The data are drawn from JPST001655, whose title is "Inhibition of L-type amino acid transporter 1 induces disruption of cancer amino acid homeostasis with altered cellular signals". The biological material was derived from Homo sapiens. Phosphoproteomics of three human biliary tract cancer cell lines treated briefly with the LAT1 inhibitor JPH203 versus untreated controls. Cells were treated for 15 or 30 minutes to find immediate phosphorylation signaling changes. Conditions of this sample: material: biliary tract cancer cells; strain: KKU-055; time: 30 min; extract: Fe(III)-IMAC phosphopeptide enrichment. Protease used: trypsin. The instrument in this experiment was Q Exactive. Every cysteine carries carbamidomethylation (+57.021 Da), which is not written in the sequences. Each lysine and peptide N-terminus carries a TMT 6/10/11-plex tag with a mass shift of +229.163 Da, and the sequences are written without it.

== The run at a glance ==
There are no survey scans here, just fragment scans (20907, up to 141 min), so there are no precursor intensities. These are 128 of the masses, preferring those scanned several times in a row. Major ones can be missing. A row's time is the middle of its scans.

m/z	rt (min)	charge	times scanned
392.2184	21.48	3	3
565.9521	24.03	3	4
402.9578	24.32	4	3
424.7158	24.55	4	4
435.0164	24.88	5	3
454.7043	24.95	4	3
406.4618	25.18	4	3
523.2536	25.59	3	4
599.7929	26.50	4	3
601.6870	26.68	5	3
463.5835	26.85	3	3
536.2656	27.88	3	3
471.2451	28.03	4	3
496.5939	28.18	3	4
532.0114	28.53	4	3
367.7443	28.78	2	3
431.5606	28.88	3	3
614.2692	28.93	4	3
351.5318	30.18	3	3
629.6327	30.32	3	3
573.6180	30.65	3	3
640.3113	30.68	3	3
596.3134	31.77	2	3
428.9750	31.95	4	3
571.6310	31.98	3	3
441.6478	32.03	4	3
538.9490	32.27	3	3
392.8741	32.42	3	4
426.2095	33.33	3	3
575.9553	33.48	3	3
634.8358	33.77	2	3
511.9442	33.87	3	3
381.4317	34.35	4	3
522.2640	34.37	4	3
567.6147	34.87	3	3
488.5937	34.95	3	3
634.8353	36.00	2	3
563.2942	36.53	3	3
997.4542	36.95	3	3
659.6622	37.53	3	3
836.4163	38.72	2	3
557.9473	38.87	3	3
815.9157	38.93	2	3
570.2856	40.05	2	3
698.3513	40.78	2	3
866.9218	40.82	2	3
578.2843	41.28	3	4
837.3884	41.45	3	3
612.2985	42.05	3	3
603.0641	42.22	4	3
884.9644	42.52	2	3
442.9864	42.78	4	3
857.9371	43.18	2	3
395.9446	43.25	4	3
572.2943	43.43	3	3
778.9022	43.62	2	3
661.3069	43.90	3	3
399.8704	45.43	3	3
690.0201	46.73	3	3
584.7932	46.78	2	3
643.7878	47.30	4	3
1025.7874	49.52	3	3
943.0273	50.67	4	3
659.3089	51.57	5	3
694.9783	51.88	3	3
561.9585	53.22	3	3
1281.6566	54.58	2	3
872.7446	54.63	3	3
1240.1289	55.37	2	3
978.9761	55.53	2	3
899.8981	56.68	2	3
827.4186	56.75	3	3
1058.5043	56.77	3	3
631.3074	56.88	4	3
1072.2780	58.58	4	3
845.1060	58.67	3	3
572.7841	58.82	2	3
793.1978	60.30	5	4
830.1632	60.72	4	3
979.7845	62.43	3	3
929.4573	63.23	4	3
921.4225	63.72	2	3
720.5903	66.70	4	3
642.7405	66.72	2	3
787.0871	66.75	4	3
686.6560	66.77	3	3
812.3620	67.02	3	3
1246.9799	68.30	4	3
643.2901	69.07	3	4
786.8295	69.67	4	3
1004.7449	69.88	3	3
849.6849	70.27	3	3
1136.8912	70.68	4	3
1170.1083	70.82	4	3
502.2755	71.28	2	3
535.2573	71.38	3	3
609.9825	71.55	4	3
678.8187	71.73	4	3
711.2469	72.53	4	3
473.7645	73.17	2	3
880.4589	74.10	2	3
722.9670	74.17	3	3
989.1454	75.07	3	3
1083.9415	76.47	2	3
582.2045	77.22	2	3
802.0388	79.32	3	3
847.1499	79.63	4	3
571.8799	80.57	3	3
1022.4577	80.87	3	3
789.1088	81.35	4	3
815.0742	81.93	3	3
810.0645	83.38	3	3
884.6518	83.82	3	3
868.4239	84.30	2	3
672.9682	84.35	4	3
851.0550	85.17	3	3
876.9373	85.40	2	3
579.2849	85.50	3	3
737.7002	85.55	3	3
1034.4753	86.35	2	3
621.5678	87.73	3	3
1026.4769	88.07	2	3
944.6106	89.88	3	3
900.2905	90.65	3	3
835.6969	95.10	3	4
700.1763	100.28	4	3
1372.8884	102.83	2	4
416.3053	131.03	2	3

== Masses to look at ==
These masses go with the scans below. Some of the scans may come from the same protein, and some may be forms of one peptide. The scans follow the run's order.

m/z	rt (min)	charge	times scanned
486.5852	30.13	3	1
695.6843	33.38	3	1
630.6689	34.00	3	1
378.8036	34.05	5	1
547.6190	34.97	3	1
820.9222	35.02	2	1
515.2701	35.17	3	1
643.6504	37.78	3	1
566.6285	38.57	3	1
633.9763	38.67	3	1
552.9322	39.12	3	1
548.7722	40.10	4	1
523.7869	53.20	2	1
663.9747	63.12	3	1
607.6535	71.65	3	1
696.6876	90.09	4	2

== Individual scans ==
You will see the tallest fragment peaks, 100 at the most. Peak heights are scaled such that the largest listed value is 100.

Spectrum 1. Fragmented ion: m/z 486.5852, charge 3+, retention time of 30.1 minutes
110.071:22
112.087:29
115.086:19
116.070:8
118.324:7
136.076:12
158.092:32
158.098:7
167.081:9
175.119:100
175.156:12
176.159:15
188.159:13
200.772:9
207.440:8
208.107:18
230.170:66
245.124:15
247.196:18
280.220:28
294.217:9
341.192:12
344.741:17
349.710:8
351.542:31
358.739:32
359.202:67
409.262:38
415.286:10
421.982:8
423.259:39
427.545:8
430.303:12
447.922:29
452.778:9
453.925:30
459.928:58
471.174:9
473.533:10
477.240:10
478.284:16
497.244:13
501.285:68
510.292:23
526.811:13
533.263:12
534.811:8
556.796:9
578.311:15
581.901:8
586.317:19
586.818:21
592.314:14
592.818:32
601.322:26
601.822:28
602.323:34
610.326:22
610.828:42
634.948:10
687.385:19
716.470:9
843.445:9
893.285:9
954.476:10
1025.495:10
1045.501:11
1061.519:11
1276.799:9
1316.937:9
Putative peptide: KEESS[Phospho]PSR (prob. 0.90); KEES[Phospho]SPSR (prob. 0.05)
Labelled peaks, taking the likeliest candidate: y1 at 175.119, y3 at 359.202, b1++ at 294.217, b2 at 716.470, b2++ at 358.739, b3++ at 423.259, y1-NH3 at 158.092, y2-NH3 at 245.124, y3-H2O at 341.192, b5-H3PO4++ at 501.285, parent-H3PO4+++ at 453.925, R-NH3 immonium at 112.087, tag ion at 230.170

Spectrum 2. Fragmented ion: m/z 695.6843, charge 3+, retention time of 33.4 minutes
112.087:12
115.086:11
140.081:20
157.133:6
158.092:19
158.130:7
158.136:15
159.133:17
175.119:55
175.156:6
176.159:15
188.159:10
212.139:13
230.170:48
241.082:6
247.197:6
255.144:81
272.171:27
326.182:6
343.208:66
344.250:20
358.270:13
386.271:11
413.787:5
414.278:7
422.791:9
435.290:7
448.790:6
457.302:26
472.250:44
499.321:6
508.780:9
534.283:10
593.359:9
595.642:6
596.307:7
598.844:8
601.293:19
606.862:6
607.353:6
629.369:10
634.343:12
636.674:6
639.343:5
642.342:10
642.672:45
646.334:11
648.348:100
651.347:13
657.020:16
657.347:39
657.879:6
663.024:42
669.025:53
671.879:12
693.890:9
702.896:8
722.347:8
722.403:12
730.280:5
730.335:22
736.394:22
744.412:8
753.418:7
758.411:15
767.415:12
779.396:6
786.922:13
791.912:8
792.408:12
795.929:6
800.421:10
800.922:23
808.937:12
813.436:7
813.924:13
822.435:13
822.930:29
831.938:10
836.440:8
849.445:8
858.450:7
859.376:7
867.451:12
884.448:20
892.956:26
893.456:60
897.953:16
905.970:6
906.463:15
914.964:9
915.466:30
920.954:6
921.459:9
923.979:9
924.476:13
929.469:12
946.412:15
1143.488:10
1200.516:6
Putative peptide: RKTS[Phospho]QSEEEEAPR (prob. 0.85); RKT[Phospho]SQSEEEEAPR (prob. 0.15)
Labelled peaks, taking the likeliest candidate: y1 at 175.119, y2 at 272.171, y3 at 343.208, y4 at 472.250, y5 at 601.293, y6 at 730.335, y7 at 859.376, y8 at 946.412, b1 at 386.271, b3++ at 422.791, y1-NH3 at 158.092, y2-NH3 at 255.144, y3-NH3 at 326.182, y10-H3PO4 at 1143.488, b3-H2O++ at 413.787, b3-NH3++ at 414.278, b4-H3PO4++ at 457.302, b7-H3PO4++ at 629.369, b8-H3PO4++ at 693.890, b9-H3PO4++ at 758.411, b10-H3PO4++ at 822.930, b11-H3PO4++ at 858.450, parent-H3PO4+++ at 663.024, R-NH3 immonium at 112.087, tag ion at 230.170

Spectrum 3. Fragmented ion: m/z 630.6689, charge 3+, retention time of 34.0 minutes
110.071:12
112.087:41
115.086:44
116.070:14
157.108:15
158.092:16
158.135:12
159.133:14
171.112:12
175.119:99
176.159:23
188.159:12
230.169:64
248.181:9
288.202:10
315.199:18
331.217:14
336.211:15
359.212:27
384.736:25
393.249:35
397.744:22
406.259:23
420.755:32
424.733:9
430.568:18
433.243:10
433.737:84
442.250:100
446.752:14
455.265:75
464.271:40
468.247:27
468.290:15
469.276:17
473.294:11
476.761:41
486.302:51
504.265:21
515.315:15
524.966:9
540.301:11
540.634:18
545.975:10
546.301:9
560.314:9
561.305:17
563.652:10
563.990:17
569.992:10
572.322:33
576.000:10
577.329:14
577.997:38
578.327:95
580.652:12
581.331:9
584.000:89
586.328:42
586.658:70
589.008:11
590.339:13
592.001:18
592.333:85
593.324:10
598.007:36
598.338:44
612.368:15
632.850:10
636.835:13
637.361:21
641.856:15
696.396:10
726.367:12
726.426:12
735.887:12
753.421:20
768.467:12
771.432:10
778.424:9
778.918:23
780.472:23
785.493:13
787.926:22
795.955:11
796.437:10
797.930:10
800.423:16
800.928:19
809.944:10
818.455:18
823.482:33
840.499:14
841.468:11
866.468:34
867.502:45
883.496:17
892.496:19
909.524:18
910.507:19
Putative peptide: ERRPDS[Phospho]PTRPTLR (prob. 0.99)
Labelled peaks: y1 at 175.119, y2 at 288.202, y4 at 486.302, y7 at 840.499, y7++ at 420.755, b1 at 359.212, b2 at 515.315, b3++ at 336.211, b4 at 768.467, b4++ at 384.736, b5 at 883.496, b5++ at 442.250, y1-H2O at 157.108, y1-NH3 at 158.092, y4-H2O at 468.290, y4-NH3 at 469.276, y6-NH3 at 726.426, y7-NH3 at 823.482, y8-H3PO4 at 909.524, y8-H3PO4++ at 455.265, y10-H3PO4++ at 561.305, b5-NH3 at 866.468, b5-H2O++ at 433.243, b5-NH3++ at 433.737, b6-H3PO4++ at 476.761, a1 at 331.217, parent-H3PO4+++ at 598.007, R-NH3 immonium at 112.087, tag ion at 230.169, parent-H3PO4+++ 13C at 598.338

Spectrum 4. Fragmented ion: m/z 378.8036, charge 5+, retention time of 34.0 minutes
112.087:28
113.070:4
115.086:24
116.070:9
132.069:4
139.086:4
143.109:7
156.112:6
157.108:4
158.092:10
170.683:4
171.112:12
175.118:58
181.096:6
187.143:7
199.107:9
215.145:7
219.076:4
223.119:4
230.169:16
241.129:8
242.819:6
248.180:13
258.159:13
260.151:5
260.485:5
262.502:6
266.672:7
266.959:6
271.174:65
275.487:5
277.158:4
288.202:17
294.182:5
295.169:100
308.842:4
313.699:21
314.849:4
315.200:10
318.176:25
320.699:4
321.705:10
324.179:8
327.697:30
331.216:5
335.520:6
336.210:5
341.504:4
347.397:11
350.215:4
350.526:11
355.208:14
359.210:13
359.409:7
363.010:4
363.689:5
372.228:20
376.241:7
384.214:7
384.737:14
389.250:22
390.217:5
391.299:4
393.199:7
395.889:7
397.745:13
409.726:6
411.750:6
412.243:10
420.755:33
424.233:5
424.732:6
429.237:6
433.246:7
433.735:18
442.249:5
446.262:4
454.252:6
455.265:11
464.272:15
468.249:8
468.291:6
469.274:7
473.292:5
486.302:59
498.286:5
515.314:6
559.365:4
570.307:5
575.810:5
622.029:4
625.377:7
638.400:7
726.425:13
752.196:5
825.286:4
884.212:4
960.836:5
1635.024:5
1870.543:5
The same neutral mass as scan 3, in a different charge state and at about the same time. Shared peaks include scan 3's b2, b3++, b4++, b5++, y1, y2, y4 and y7++.
Putative peptide: ERRPDS[Phospho]PTRPTLR (prob. 0.98)
Labelled peaks: y1 at 175.118, y2 at 288.202, y3 at 389.250, y4 at 486.302, y5++ at 321.705, y6++ at 372.228, y7++ at 420.755, b1 at 359.210, b2 at 515.314, b2++ at 258.159, b3++ at 336.210, b4++ at 384.737, b5++ at 442.249, b5+++ at 295.169, y1-H2O at 157.108, y1-NH3 at 158.092, y2-NH3 at 271.174, y4-H2O at 468.291, y4-NH3 at 469.274, y5-NH3 at 625.377, y6-NH3 at 726.425, y7-H2O++ at 411.750, y7-NH3++ at 412.243, y8-H3PO4++ at 455.265, b2-NH3 at 498.286, b3-NH3++ at 327.697, b5-H2O++ at 433.246, b5-NH3++ at 433.735, b8-H3PO4++ at 575.810, a1 at 331.216, int PT-CO at 171.112, int PT-H2O at 181.096, int PT at 199.107, int PTR at 355.208, R-NH3 immonium at 112.087, tag ion at 230.169

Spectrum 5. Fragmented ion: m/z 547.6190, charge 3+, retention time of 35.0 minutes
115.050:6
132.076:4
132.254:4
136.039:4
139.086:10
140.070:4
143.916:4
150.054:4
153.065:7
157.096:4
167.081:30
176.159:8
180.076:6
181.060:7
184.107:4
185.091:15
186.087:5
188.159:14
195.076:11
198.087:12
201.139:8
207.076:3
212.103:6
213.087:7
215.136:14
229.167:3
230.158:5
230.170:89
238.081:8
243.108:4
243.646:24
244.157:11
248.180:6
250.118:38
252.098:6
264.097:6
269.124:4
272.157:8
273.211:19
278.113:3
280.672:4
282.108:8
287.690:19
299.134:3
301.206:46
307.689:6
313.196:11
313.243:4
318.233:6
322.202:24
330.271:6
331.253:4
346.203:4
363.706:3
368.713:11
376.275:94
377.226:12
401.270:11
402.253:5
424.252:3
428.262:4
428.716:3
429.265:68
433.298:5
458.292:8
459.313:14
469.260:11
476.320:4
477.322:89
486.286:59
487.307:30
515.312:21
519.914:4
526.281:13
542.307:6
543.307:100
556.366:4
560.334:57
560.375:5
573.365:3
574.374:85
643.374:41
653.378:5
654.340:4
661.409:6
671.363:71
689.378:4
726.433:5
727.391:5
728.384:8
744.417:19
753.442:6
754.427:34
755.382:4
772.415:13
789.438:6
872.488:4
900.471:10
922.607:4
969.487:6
Putative peptide: AQGGQTQS[Phospho]PTK (prob. 0.99)
Labelled peaks: y1 at 376.275, y2 at 477.322, y3 at 574.374, y3++ at 287.690, b1 at 301.206, b2 at 429.265, b3 at 486.286, b4 at 543.307, b5 at 671.363, b6 at 772.415, b7 at 900.471, y2-H2O at 459.313, y2-H2O++ at 230.158, y3-H2O at 556.366, y4-H3PO4++ at 322.202, b3-NH3 at 469.260, b4-NH3 at 526.281, b5-NH3 at 654.340, b6-NH3 at 755.382, b8-H3PO4 at 969.487, a1 at 273.211, a2 at 401.270, a3 at 458.292, a4 at 515.312, a5 at 643.374, a6 at 744.417, int GG at 115.050, int QG at 186.087, int QGG at 243.108, tag ion at 230.170

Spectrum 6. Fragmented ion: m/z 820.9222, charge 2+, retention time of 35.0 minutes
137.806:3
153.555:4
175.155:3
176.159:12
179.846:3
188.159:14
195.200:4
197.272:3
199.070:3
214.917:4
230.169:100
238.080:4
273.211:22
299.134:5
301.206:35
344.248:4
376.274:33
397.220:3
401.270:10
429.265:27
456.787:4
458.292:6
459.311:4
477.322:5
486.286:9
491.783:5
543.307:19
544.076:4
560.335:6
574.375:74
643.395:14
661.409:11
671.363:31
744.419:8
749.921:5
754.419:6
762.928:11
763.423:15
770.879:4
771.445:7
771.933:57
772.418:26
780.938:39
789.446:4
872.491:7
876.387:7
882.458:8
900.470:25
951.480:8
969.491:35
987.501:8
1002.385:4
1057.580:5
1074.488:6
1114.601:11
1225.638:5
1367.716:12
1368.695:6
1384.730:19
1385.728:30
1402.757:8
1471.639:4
The same neutral mass as scan 5, at another charge and at about the same time. The peaks in common include that scan's b3, b4, b5, b6, b7, y1, y2 and y3.
Putative peptide: AQGGQTQS[Phospho]PTK (prob. 0.98)
Labelled peaks: y1 at 376.274, y2 at 477.322, y3 at 574.375, b1 at 301.206, b2 at 429.265, b3 at 486.286, b4 at 543.307, b5 at 671.363, b6 at 772.418, b7 at 900.470, y2-H2O at 459.311, y4-H3PO4 at 643.395, y8-H3PO4 at 1057.580, y9-H3PO4 at 1114.601, b7-H2O at 882.458, b8-H3PO4 at 969.491, a1 at 273.211, a2 at 401.270, a3 at 458.292, a6 at 744.419, parent-H3PO4++ at 771.933, tag ion at 230.169

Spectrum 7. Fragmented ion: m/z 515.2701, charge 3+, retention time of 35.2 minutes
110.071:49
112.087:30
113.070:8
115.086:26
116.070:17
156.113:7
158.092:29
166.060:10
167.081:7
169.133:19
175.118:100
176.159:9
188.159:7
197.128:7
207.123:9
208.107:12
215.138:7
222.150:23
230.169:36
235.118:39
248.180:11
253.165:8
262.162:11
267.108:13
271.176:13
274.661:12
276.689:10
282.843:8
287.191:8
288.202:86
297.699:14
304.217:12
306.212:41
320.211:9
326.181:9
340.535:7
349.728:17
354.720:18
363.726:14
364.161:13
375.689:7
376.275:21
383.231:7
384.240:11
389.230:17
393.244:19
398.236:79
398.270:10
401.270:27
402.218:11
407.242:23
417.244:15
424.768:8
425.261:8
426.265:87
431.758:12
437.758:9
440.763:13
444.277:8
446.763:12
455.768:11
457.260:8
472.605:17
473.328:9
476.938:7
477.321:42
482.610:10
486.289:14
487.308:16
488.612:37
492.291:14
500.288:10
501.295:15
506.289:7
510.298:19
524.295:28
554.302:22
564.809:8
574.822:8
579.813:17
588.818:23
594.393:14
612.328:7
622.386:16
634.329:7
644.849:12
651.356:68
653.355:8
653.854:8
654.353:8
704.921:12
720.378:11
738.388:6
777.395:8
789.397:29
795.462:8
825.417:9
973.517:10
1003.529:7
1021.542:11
Putative peptide: GRPVS[Phospho]SPHELR (prob. 0.70); GRPVSS[Phospho]PHELR (prob. 0.30)
Labelled peaks, taking the likeliest candidate: y1 at 175.118, y2 at 288.202, y3 at 417.244, y4 at 554.302, y5 at 651.356, y5++ at 326.181, y6 at 738.388, b1 at 287.191, b2++ at 222.150, b4++ at 320.211, y1-NH3 at 158.092, y2-NH3 at 271.176, y5-NH3 at 634.329, y6-H2O at 720.378, y9-H3PO4 at 1003.529, b2-NH3 at 426.265, b3-NH3++ at 262.162, b4-NH3 at 622.386, b5-H3PO4++ at 354.720, b6-H3PO4 at 795.462, b6-H3PO4++ at 398.236, b7-H3PO4++ at 446.763, b9-H3PO4++ at 579.813, parent-H3PO4+++ at 482.610, int PV-CO at 169.133, int PV at 197.128, int PH-CO at 207.123, int PH at 235.118, int HE at 267.108, int PHE at 364.161, H immonium at 110.071, R-NH3 immonium at 112.087, tag ion at 230.169

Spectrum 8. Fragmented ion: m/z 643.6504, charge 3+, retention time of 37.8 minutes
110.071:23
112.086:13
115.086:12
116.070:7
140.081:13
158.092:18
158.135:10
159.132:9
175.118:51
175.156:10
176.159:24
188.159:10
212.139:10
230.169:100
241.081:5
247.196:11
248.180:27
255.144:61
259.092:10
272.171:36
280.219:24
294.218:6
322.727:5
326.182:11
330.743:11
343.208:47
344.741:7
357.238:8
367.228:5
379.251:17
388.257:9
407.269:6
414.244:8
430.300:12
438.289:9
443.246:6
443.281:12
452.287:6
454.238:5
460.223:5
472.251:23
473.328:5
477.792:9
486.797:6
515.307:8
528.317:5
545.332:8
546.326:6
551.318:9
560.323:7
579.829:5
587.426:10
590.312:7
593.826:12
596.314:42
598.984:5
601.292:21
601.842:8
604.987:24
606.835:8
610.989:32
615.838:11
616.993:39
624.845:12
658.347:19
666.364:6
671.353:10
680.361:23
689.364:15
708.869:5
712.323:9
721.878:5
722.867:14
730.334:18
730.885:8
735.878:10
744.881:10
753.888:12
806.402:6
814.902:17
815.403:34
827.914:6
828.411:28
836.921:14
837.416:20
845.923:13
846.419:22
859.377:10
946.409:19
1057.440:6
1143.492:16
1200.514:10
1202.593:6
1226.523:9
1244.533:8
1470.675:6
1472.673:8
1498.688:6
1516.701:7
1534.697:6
Compared with scan 2, the neutral mass is about 156.10 Da lighter. Shared peaks include scan 2's y1, y2, y3, y4, y5, y6, y7 and y8. Shifted by that mass, divided by the ion's charge: that scan's b3++ to 344.741 (b2++ here).
Putative peptide: KTS[Phospho]QSEEEEAPR (prob. 0.98)
Labelled peaks: y1 at 175.118, y2 at 272.171, y3 at 343.208, y4 at 472.251, y5 at 601.292, y6 at 730.334, y7 at 859.377, y8 at 946.409, b1 at 587.426, b1++ at 294.218, b2++ at 344.741, y1-NH3 at 158.092, y2-NH3 at 255.144, y3-NH3 at 326.182, y4-H2O at 454.238, y6-H2O at 712.323, y9-NH3 at 1057.440, y10-H3PO4 at 1143.492, y11-H3PO4 at 1244.533, b3-H3PO4++ at 379.251, b4-H3PO4++ at 443.281, b5-H3PO4++ at 486.797, b6-H3PO4++ at 551.318, b7-H3PO4++ at 615.838, b8-H3PO4++ at 680.361, b9-H3PO4++ at 744.881, parent-H3PO4+++ at 610.989, R-NH3 immonium at 112.086, tag ion at 230.169

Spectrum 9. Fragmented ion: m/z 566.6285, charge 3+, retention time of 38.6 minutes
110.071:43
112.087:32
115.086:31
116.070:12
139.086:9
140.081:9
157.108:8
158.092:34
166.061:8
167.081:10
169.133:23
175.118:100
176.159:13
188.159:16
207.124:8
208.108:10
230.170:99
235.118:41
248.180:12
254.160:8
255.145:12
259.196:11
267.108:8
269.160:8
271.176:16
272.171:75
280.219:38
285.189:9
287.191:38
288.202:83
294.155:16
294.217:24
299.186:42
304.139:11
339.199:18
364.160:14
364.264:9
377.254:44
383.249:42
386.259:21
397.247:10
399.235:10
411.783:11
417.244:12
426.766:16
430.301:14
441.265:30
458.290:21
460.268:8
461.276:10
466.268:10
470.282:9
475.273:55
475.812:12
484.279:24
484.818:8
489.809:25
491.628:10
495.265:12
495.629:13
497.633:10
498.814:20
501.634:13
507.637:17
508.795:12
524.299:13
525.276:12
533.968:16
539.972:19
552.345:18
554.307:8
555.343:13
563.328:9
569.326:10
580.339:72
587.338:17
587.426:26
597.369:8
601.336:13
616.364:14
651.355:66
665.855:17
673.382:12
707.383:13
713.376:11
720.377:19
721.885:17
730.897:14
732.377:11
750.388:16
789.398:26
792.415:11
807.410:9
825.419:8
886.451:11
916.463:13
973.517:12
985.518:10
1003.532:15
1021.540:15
Putative peptide: GPGRPVSS[Phospho]PHELR (prob. 0.98)
Labelled peaks: y1 at 175.118, y2 at 288.202, y3 at 417.244, y4 at 554.307, y5 at 651.355, b1 at 287.191, b3 at 441.265, b4 at 597.369, b4++ at 299.186, b6++ at 397.247, y1-H2O at 157.108, y1-NH3 at 158.092, y2-NH3 at 271.176, y3-H2O at 399.235, y6-H3PO4 at 720.377, y7-H3PO4 at 807.410, y9-H3PO4 at 1003.532, b4-NH3 at 580.339, b5-NH3++ at 339.199, b8-H3PO4++ at 475.273, a1 at 259.196, parent-H3PO4+++ at 533.968, int PHE at 364.160, H immonium at 110.071, R-NH3 immonium at 112.087, tag ion at 230.170

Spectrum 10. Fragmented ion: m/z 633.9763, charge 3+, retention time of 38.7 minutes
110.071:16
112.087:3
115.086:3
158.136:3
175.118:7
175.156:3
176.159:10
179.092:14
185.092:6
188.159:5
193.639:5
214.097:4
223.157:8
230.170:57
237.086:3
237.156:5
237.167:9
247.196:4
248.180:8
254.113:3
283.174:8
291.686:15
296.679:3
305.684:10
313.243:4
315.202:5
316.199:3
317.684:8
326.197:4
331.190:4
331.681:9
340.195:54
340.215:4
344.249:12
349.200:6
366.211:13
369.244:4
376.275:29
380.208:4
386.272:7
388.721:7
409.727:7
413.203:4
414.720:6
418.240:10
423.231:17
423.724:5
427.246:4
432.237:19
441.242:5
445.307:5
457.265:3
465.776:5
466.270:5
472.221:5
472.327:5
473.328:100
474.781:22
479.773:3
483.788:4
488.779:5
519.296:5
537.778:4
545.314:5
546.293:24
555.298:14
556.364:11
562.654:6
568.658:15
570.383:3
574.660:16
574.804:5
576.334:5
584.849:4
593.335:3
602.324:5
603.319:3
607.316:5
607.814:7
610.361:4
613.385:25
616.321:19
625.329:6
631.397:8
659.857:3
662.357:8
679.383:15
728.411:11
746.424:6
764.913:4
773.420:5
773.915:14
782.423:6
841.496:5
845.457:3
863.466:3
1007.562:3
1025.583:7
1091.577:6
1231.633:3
Putative peptide: RSHS[Phospho]PSIDGT[Phospho]PK (prob. 0.99)
Labelled peaks: y1 at 376.275, y2 at 473.328, y2++ at 237.167, b1 at 386.272, b1++ at 193.639, b2++ at 237.156, b3 at 610.361, b3++ at 305.684, y3-H3PO4 at 556.364, y4-H3PO4 at 613.385, y5-H3PO4 at 728.411, y6-H3PO4 at 841.496, y8-H3PO4 at 1025.583, b3-NH3 at 593.335, b3-H2O++ at 296.679, b4-H3PO4 at 679.383, b4-H3PO4++ at 340.195, b5-H3PO4++ at 388.721, b6-H3PO4 at 863.466, b6-H3PO4++ at 432.237, b6-H2O++ at 472.221, b7-H3PO4++ at 488.779, b8-H3PO4 at 1091.577, b8-H3PO4++ at 546.293, b9-H3PO4++ at 574.804, a2 at 445.307, int PS at 185.092, int PSID at 413.203, H immonium at 110.071, R-NH3 immonium at 112.087, tag ion at 230.170

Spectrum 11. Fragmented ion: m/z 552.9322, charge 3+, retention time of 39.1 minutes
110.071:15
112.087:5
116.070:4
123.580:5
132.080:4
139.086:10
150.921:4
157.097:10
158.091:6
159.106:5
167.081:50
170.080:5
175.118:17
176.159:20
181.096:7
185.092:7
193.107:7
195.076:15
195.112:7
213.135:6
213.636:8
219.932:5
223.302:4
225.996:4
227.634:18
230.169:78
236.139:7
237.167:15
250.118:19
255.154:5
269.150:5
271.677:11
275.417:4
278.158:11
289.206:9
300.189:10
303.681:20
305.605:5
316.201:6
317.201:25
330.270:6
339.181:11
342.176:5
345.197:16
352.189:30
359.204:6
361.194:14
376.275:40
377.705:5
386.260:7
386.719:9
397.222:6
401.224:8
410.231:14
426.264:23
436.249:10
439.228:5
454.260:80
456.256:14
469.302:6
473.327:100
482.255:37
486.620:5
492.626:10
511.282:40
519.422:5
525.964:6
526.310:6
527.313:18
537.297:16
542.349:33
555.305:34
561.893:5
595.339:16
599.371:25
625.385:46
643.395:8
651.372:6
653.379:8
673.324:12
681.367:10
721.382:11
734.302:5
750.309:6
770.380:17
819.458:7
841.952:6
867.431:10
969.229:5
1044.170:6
Putative peptide: SHTPS[Phospho]PTS[Phospho]PK (prob. 0.95)
Labelled peaks: y1 at 376.275, y2 at 473.327, y2++ at 237.167, b1 at 317.201, b2 at 454.260, b2++ at 227.634, b3 at 555.305, b3++ at 278.158, y3-H3PO4 at 542.349, y3-H3PO4++ at 271.677, y4-H3PO4 at 643.395, b2-H2O at 436.249, b3-H2O at 537.297, b3-H2O++ at 269.150, b5-H3PO4 at 721.382, b5-H3PO4++ at 361.194, a1 at 289.206, a2 at 426.264, a3 at 527.313, H immonium at 110.071, tag ion at 230.169

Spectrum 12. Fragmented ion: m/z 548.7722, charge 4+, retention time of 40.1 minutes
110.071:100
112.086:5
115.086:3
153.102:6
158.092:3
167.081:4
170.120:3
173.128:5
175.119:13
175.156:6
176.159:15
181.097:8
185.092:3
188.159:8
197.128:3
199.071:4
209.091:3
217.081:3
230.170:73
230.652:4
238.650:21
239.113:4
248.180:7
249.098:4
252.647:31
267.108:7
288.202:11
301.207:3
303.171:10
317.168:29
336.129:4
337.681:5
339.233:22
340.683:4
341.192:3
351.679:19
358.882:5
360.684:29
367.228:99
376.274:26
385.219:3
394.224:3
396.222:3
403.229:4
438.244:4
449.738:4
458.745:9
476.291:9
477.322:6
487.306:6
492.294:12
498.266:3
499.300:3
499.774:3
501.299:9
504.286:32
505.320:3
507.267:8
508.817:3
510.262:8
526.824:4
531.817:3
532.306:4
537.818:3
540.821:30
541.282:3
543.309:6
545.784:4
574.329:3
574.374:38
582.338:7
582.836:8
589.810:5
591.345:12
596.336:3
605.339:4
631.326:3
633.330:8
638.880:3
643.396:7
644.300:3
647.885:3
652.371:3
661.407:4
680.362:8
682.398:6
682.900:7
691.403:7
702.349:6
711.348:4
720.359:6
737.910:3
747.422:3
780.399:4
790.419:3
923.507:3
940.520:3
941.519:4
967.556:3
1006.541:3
Putative peptide: HHESIT[Phospho]PPSRS[Phospho]PTK (prob. 0.45); HHESIT[Phospho]PPS[Phospho]RSPTK (prob. 0.40); HHES[Phospho]ITPPSRS[Phospho]PTK (prob. 0.10); HHES[Phospho]ITPPS[Phospho]RSPTK (prob. 0.05)
Labelled peaks, taking the likeliest candidate: y1 at 376.274, y2 at 477.322, y3 at 574.374, y7++ at 541.282, y8++ at 589.810, b1 at 367.228, b2 at 504.286, b2++ at 252.647, b3 at 633.330, b3++ at 317.168, b4 at 720.359, b4++ at 360.684, y2-NH3++ at 230.652, y4-H3PO4 at 643.396, y7-H3PO4++ at 492.294, y8-H3PO4++ at 540.821, y9-H3PO4++ at 631.326, b4-H2O at 702.349, b4-H2O++ at 351.679, b6-H3PO4++ at 458.745, b7-H3PO4++ at 507.267, a1 at 339.233, a2 at 476.291, a3 at 605.339, int PS-H2O at 167.081, int PS at 185.092, int ES-H2O at 199.071, int ES at 217.081, int HE-CO at 239.113, int HE-H2O at 249.098, int HE at 267.108, int PSR at 341.192, int PPSR at 438.244, H immonium at 110.071, R-NH3 immonium at 112.086, tag ion at 230.170

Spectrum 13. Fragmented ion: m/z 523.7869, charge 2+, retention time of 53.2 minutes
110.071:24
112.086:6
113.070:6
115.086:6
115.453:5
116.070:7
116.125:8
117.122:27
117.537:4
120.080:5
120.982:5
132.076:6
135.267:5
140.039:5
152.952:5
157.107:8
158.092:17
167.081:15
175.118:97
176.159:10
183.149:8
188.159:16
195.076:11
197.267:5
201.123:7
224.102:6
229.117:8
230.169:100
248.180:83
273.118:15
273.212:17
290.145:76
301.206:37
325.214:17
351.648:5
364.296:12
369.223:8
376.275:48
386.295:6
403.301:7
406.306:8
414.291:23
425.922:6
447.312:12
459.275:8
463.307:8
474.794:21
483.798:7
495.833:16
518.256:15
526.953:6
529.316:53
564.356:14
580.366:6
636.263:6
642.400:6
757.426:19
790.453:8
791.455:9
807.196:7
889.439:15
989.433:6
Putative peptide: ALDLDDR (prob. 0.99)
Labelled peaks: y1 at 175.118, y2 at 290.145, y4 at 518.256, b1 at 301.206, b2 at 414.291, b3 at 529.316, b4 at 642.400, b5 at 757.426, y1-H2O at 157.107, y1-NH3 at 158.092, y2-NH3 at 273.118, a1 at 273.212, a2 at 386.295, R-NH3 immonium at 112.086, tag ion at 230.169

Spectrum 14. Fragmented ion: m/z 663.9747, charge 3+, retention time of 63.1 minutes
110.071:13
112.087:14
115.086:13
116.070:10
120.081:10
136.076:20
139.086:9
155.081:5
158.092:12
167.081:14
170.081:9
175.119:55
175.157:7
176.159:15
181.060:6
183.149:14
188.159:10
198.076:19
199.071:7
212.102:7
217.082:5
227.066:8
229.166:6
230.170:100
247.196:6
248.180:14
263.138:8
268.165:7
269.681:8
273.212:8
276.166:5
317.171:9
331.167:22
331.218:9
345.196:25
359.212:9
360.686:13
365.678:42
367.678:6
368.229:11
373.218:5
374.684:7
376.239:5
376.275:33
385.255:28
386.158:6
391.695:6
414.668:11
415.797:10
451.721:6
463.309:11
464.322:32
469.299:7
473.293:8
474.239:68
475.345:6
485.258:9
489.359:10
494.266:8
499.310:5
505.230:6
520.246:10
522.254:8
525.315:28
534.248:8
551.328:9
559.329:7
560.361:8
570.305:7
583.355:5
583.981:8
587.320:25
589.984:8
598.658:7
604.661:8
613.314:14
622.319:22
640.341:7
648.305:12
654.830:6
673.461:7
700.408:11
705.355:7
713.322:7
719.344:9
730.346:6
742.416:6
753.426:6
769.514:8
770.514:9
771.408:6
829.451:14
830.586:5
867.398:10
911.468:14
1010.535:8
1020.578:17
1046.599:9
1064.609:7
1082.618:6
Putative peptide: DCRS[Phospho]PGLLDTT[Phospho]PIR (prob. 0.65); DCRS[Phospho]PGLLDT[Phospho]TPIR (prob. 0.30)
Labelled peaks, taking the likeliest candidate: y1 at 175.119, y3 at 385.255, b1 at 345.196, b2 at 505.230, b3++ at 331.167, b4++ at 414.668, y1-NH3 at 158.092, y3-NH3 at 368.229, y10-H3PO4 at 1064.609, b4-H3PO4 at 730.346, b4-H3PO4++ at 365.678, b9-H3PO4++ at 613.314, R-NH3 immonium at 112.087, tag ion at 230.170

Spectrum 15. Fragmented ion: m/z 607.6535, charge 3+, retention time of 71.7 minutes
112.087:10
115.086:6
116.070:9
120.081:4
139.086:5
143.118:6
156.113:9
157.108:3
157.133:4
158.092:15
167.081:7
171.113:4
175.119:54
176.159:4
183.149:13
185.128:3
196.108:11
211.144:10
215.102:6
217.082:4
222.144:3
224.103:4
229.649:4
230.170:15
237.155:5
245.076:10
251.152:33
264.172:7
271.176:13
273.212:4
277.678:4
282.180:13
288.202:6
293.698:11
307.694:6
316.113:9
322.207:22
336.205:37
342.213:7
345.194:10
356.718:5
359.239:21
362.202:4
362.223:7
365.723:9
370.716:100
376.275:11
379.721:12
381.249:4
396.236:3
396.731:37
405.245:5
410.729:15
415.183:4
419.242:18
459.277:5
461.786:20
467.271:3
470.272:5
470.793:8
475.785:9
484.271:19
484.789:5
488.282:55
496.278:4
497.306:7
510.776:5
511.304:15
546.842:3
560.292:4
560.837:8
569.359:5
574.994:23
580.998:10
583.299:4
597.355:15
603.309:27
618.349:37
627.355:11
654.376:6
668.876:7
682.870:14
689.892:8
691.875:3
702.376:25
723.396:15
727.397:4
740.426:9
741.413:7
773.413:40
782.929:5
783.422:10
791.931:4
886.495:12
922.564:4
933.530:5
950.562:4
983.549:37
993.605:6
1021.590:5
Putative peptide: DRLGS[Phospho]PLAVDEALR (prob. 0.99)
Labelled peaks: y1 at 175.119, y2 at 288.202, y3 at 359.239, y4 at 488.282, y5 at 603.309, y6 at 702.376, y7 at 773.413, y8 at 886.495, y9 at 983.549, b1 at 345.194, b2++ at 251.152, b3++ at 307.694, b4++ at 336.205, b8++ at 560.292, y1-H2O at 157.108, y1-NH3 at 158.092, y2-NH3 at 271.176, y3-NH3 at 342.213, y4-H2O at 470.272, y13-H3PO4++ at 689.892, b2-NH3 at 484.271, b3-NH3 at 597.355, b4-NH3 at 654.376, b5-H3PO4 at 740.426, b5-H3PO4++ at 370.716, b6-H3PO4++ at 419.242, b7-H3PO4 at 950.562, b7-H3PO4++ at 475.785, b8-H3PO4 at 1021.590, b8-H3PO4++ at 511.304, b9-H3PO4++ at 560.837, b10-H3PO4++ at 618.349, b11-H3PO4++ at 682.870, parent-H3PO4+++ at 574.994, int LG-CO at 143.118, int LA-CO at 157.133, int LG at 171.113, int PL-CO at 183.149, int LA at 185.128, int PL at 211.144, int VD at 215.102, int DE-CO at 217.082, int DE at 245.076, int PLA at 282.180, int DEA at 316.113, int PLAV at 381.249, int AVDE at 415.183, int PLAVD at 496.278, R-NH3 immonium at 112.087, tag ion at 230.170

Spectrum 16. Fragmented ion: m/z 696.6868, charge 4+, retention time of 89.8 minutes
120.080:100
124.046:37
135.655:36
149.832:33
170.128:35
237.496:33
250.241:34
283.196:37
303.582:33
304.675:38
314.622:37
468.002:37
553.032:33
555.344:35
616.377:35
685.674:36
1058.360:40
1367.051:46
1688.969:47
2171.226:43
Putative peptide: unknown

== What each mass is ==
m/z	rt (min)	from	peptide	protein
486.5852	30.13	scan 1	KEESS[Phospho]PSR (site uncertain)	CAP2
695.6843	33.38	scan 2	RKTS[Phospho]QSEEEEAPR (site uncertain)	MICAL3
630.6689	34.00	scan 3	ERRPDS[Phospho]PTRPTLR	MICAL3
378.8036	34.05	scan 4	ERRPDS[Phospho]PTRPTLR	MICAL3
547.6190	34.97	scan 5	AQGGQTQS[Phospho]PTK	CAP2
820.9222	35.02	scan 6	AQGGQTQS[Phospho]PTK	CAP2
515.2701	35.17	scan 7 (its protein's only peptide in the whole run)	GRPVS[Phospho]SPHELR (site uncertain)	SPTY2D1 (rests on one peptide)
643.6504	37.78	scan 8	KTS[Phospho]QSEEEEAPR	MICAL3
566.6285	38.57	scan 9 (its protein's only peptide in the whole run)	GPGRPVSS[Phospho]PHELR	SPTY2D1 (rests on one peptide)
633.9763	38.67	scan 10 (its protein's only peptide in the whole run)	RSHS[Phospho]PSIDGT[Phospho]PK	PAPOLG (rests on one peptide)
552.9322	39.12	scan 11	SHTPS[Phospho]PTS[Phospho]PK	CAP2
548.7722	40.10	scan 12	HHESIT[Phospho]PPSRS[Phospho]PTK (site uncertain)	SLX4
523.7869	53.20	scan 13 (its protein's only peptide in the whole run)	ALDLDDR	ABRAXAS1 (rests on one peptide)
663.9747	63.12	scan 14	DCRS[Phospho]PGLLDTT[Phospho]PIR (site uncertain)	SLX4
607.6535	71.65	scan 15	DRLGS[Phospho]PLAVDEALR	MICAL3
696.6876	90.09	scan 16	no label	-

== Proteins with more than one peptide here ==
- Scans 1, 5, 6 and 11: 3 peptides of Adenylyl cyclase-associated protein 2 (CAP2, P40123). These scans cover residues 253-260 and 294-314 of its 477 residues.
- Scans 2, 3, 4, 8 and 15: 4 peptides of [F-actin]-monooxygenase MICAL3 (MICAL3, Q7RTP6). These scans cover residues 682-694, 1306-1319 and 1644-1656 of its 2002 residues.
- Scans 7 and 9: 2 peptides of Protein SPT2 homolog (SPTY2D1, Q68D10). These scans cover residues 464-476 of its 685 residues.
- Scans 12 and 14: 2 peptides of Structure-specific endonuclease subunit SLX4 (SLX4, Q8IY92). These scans cover residues 1466-1479 and 1671-1684 of its 1834 residues.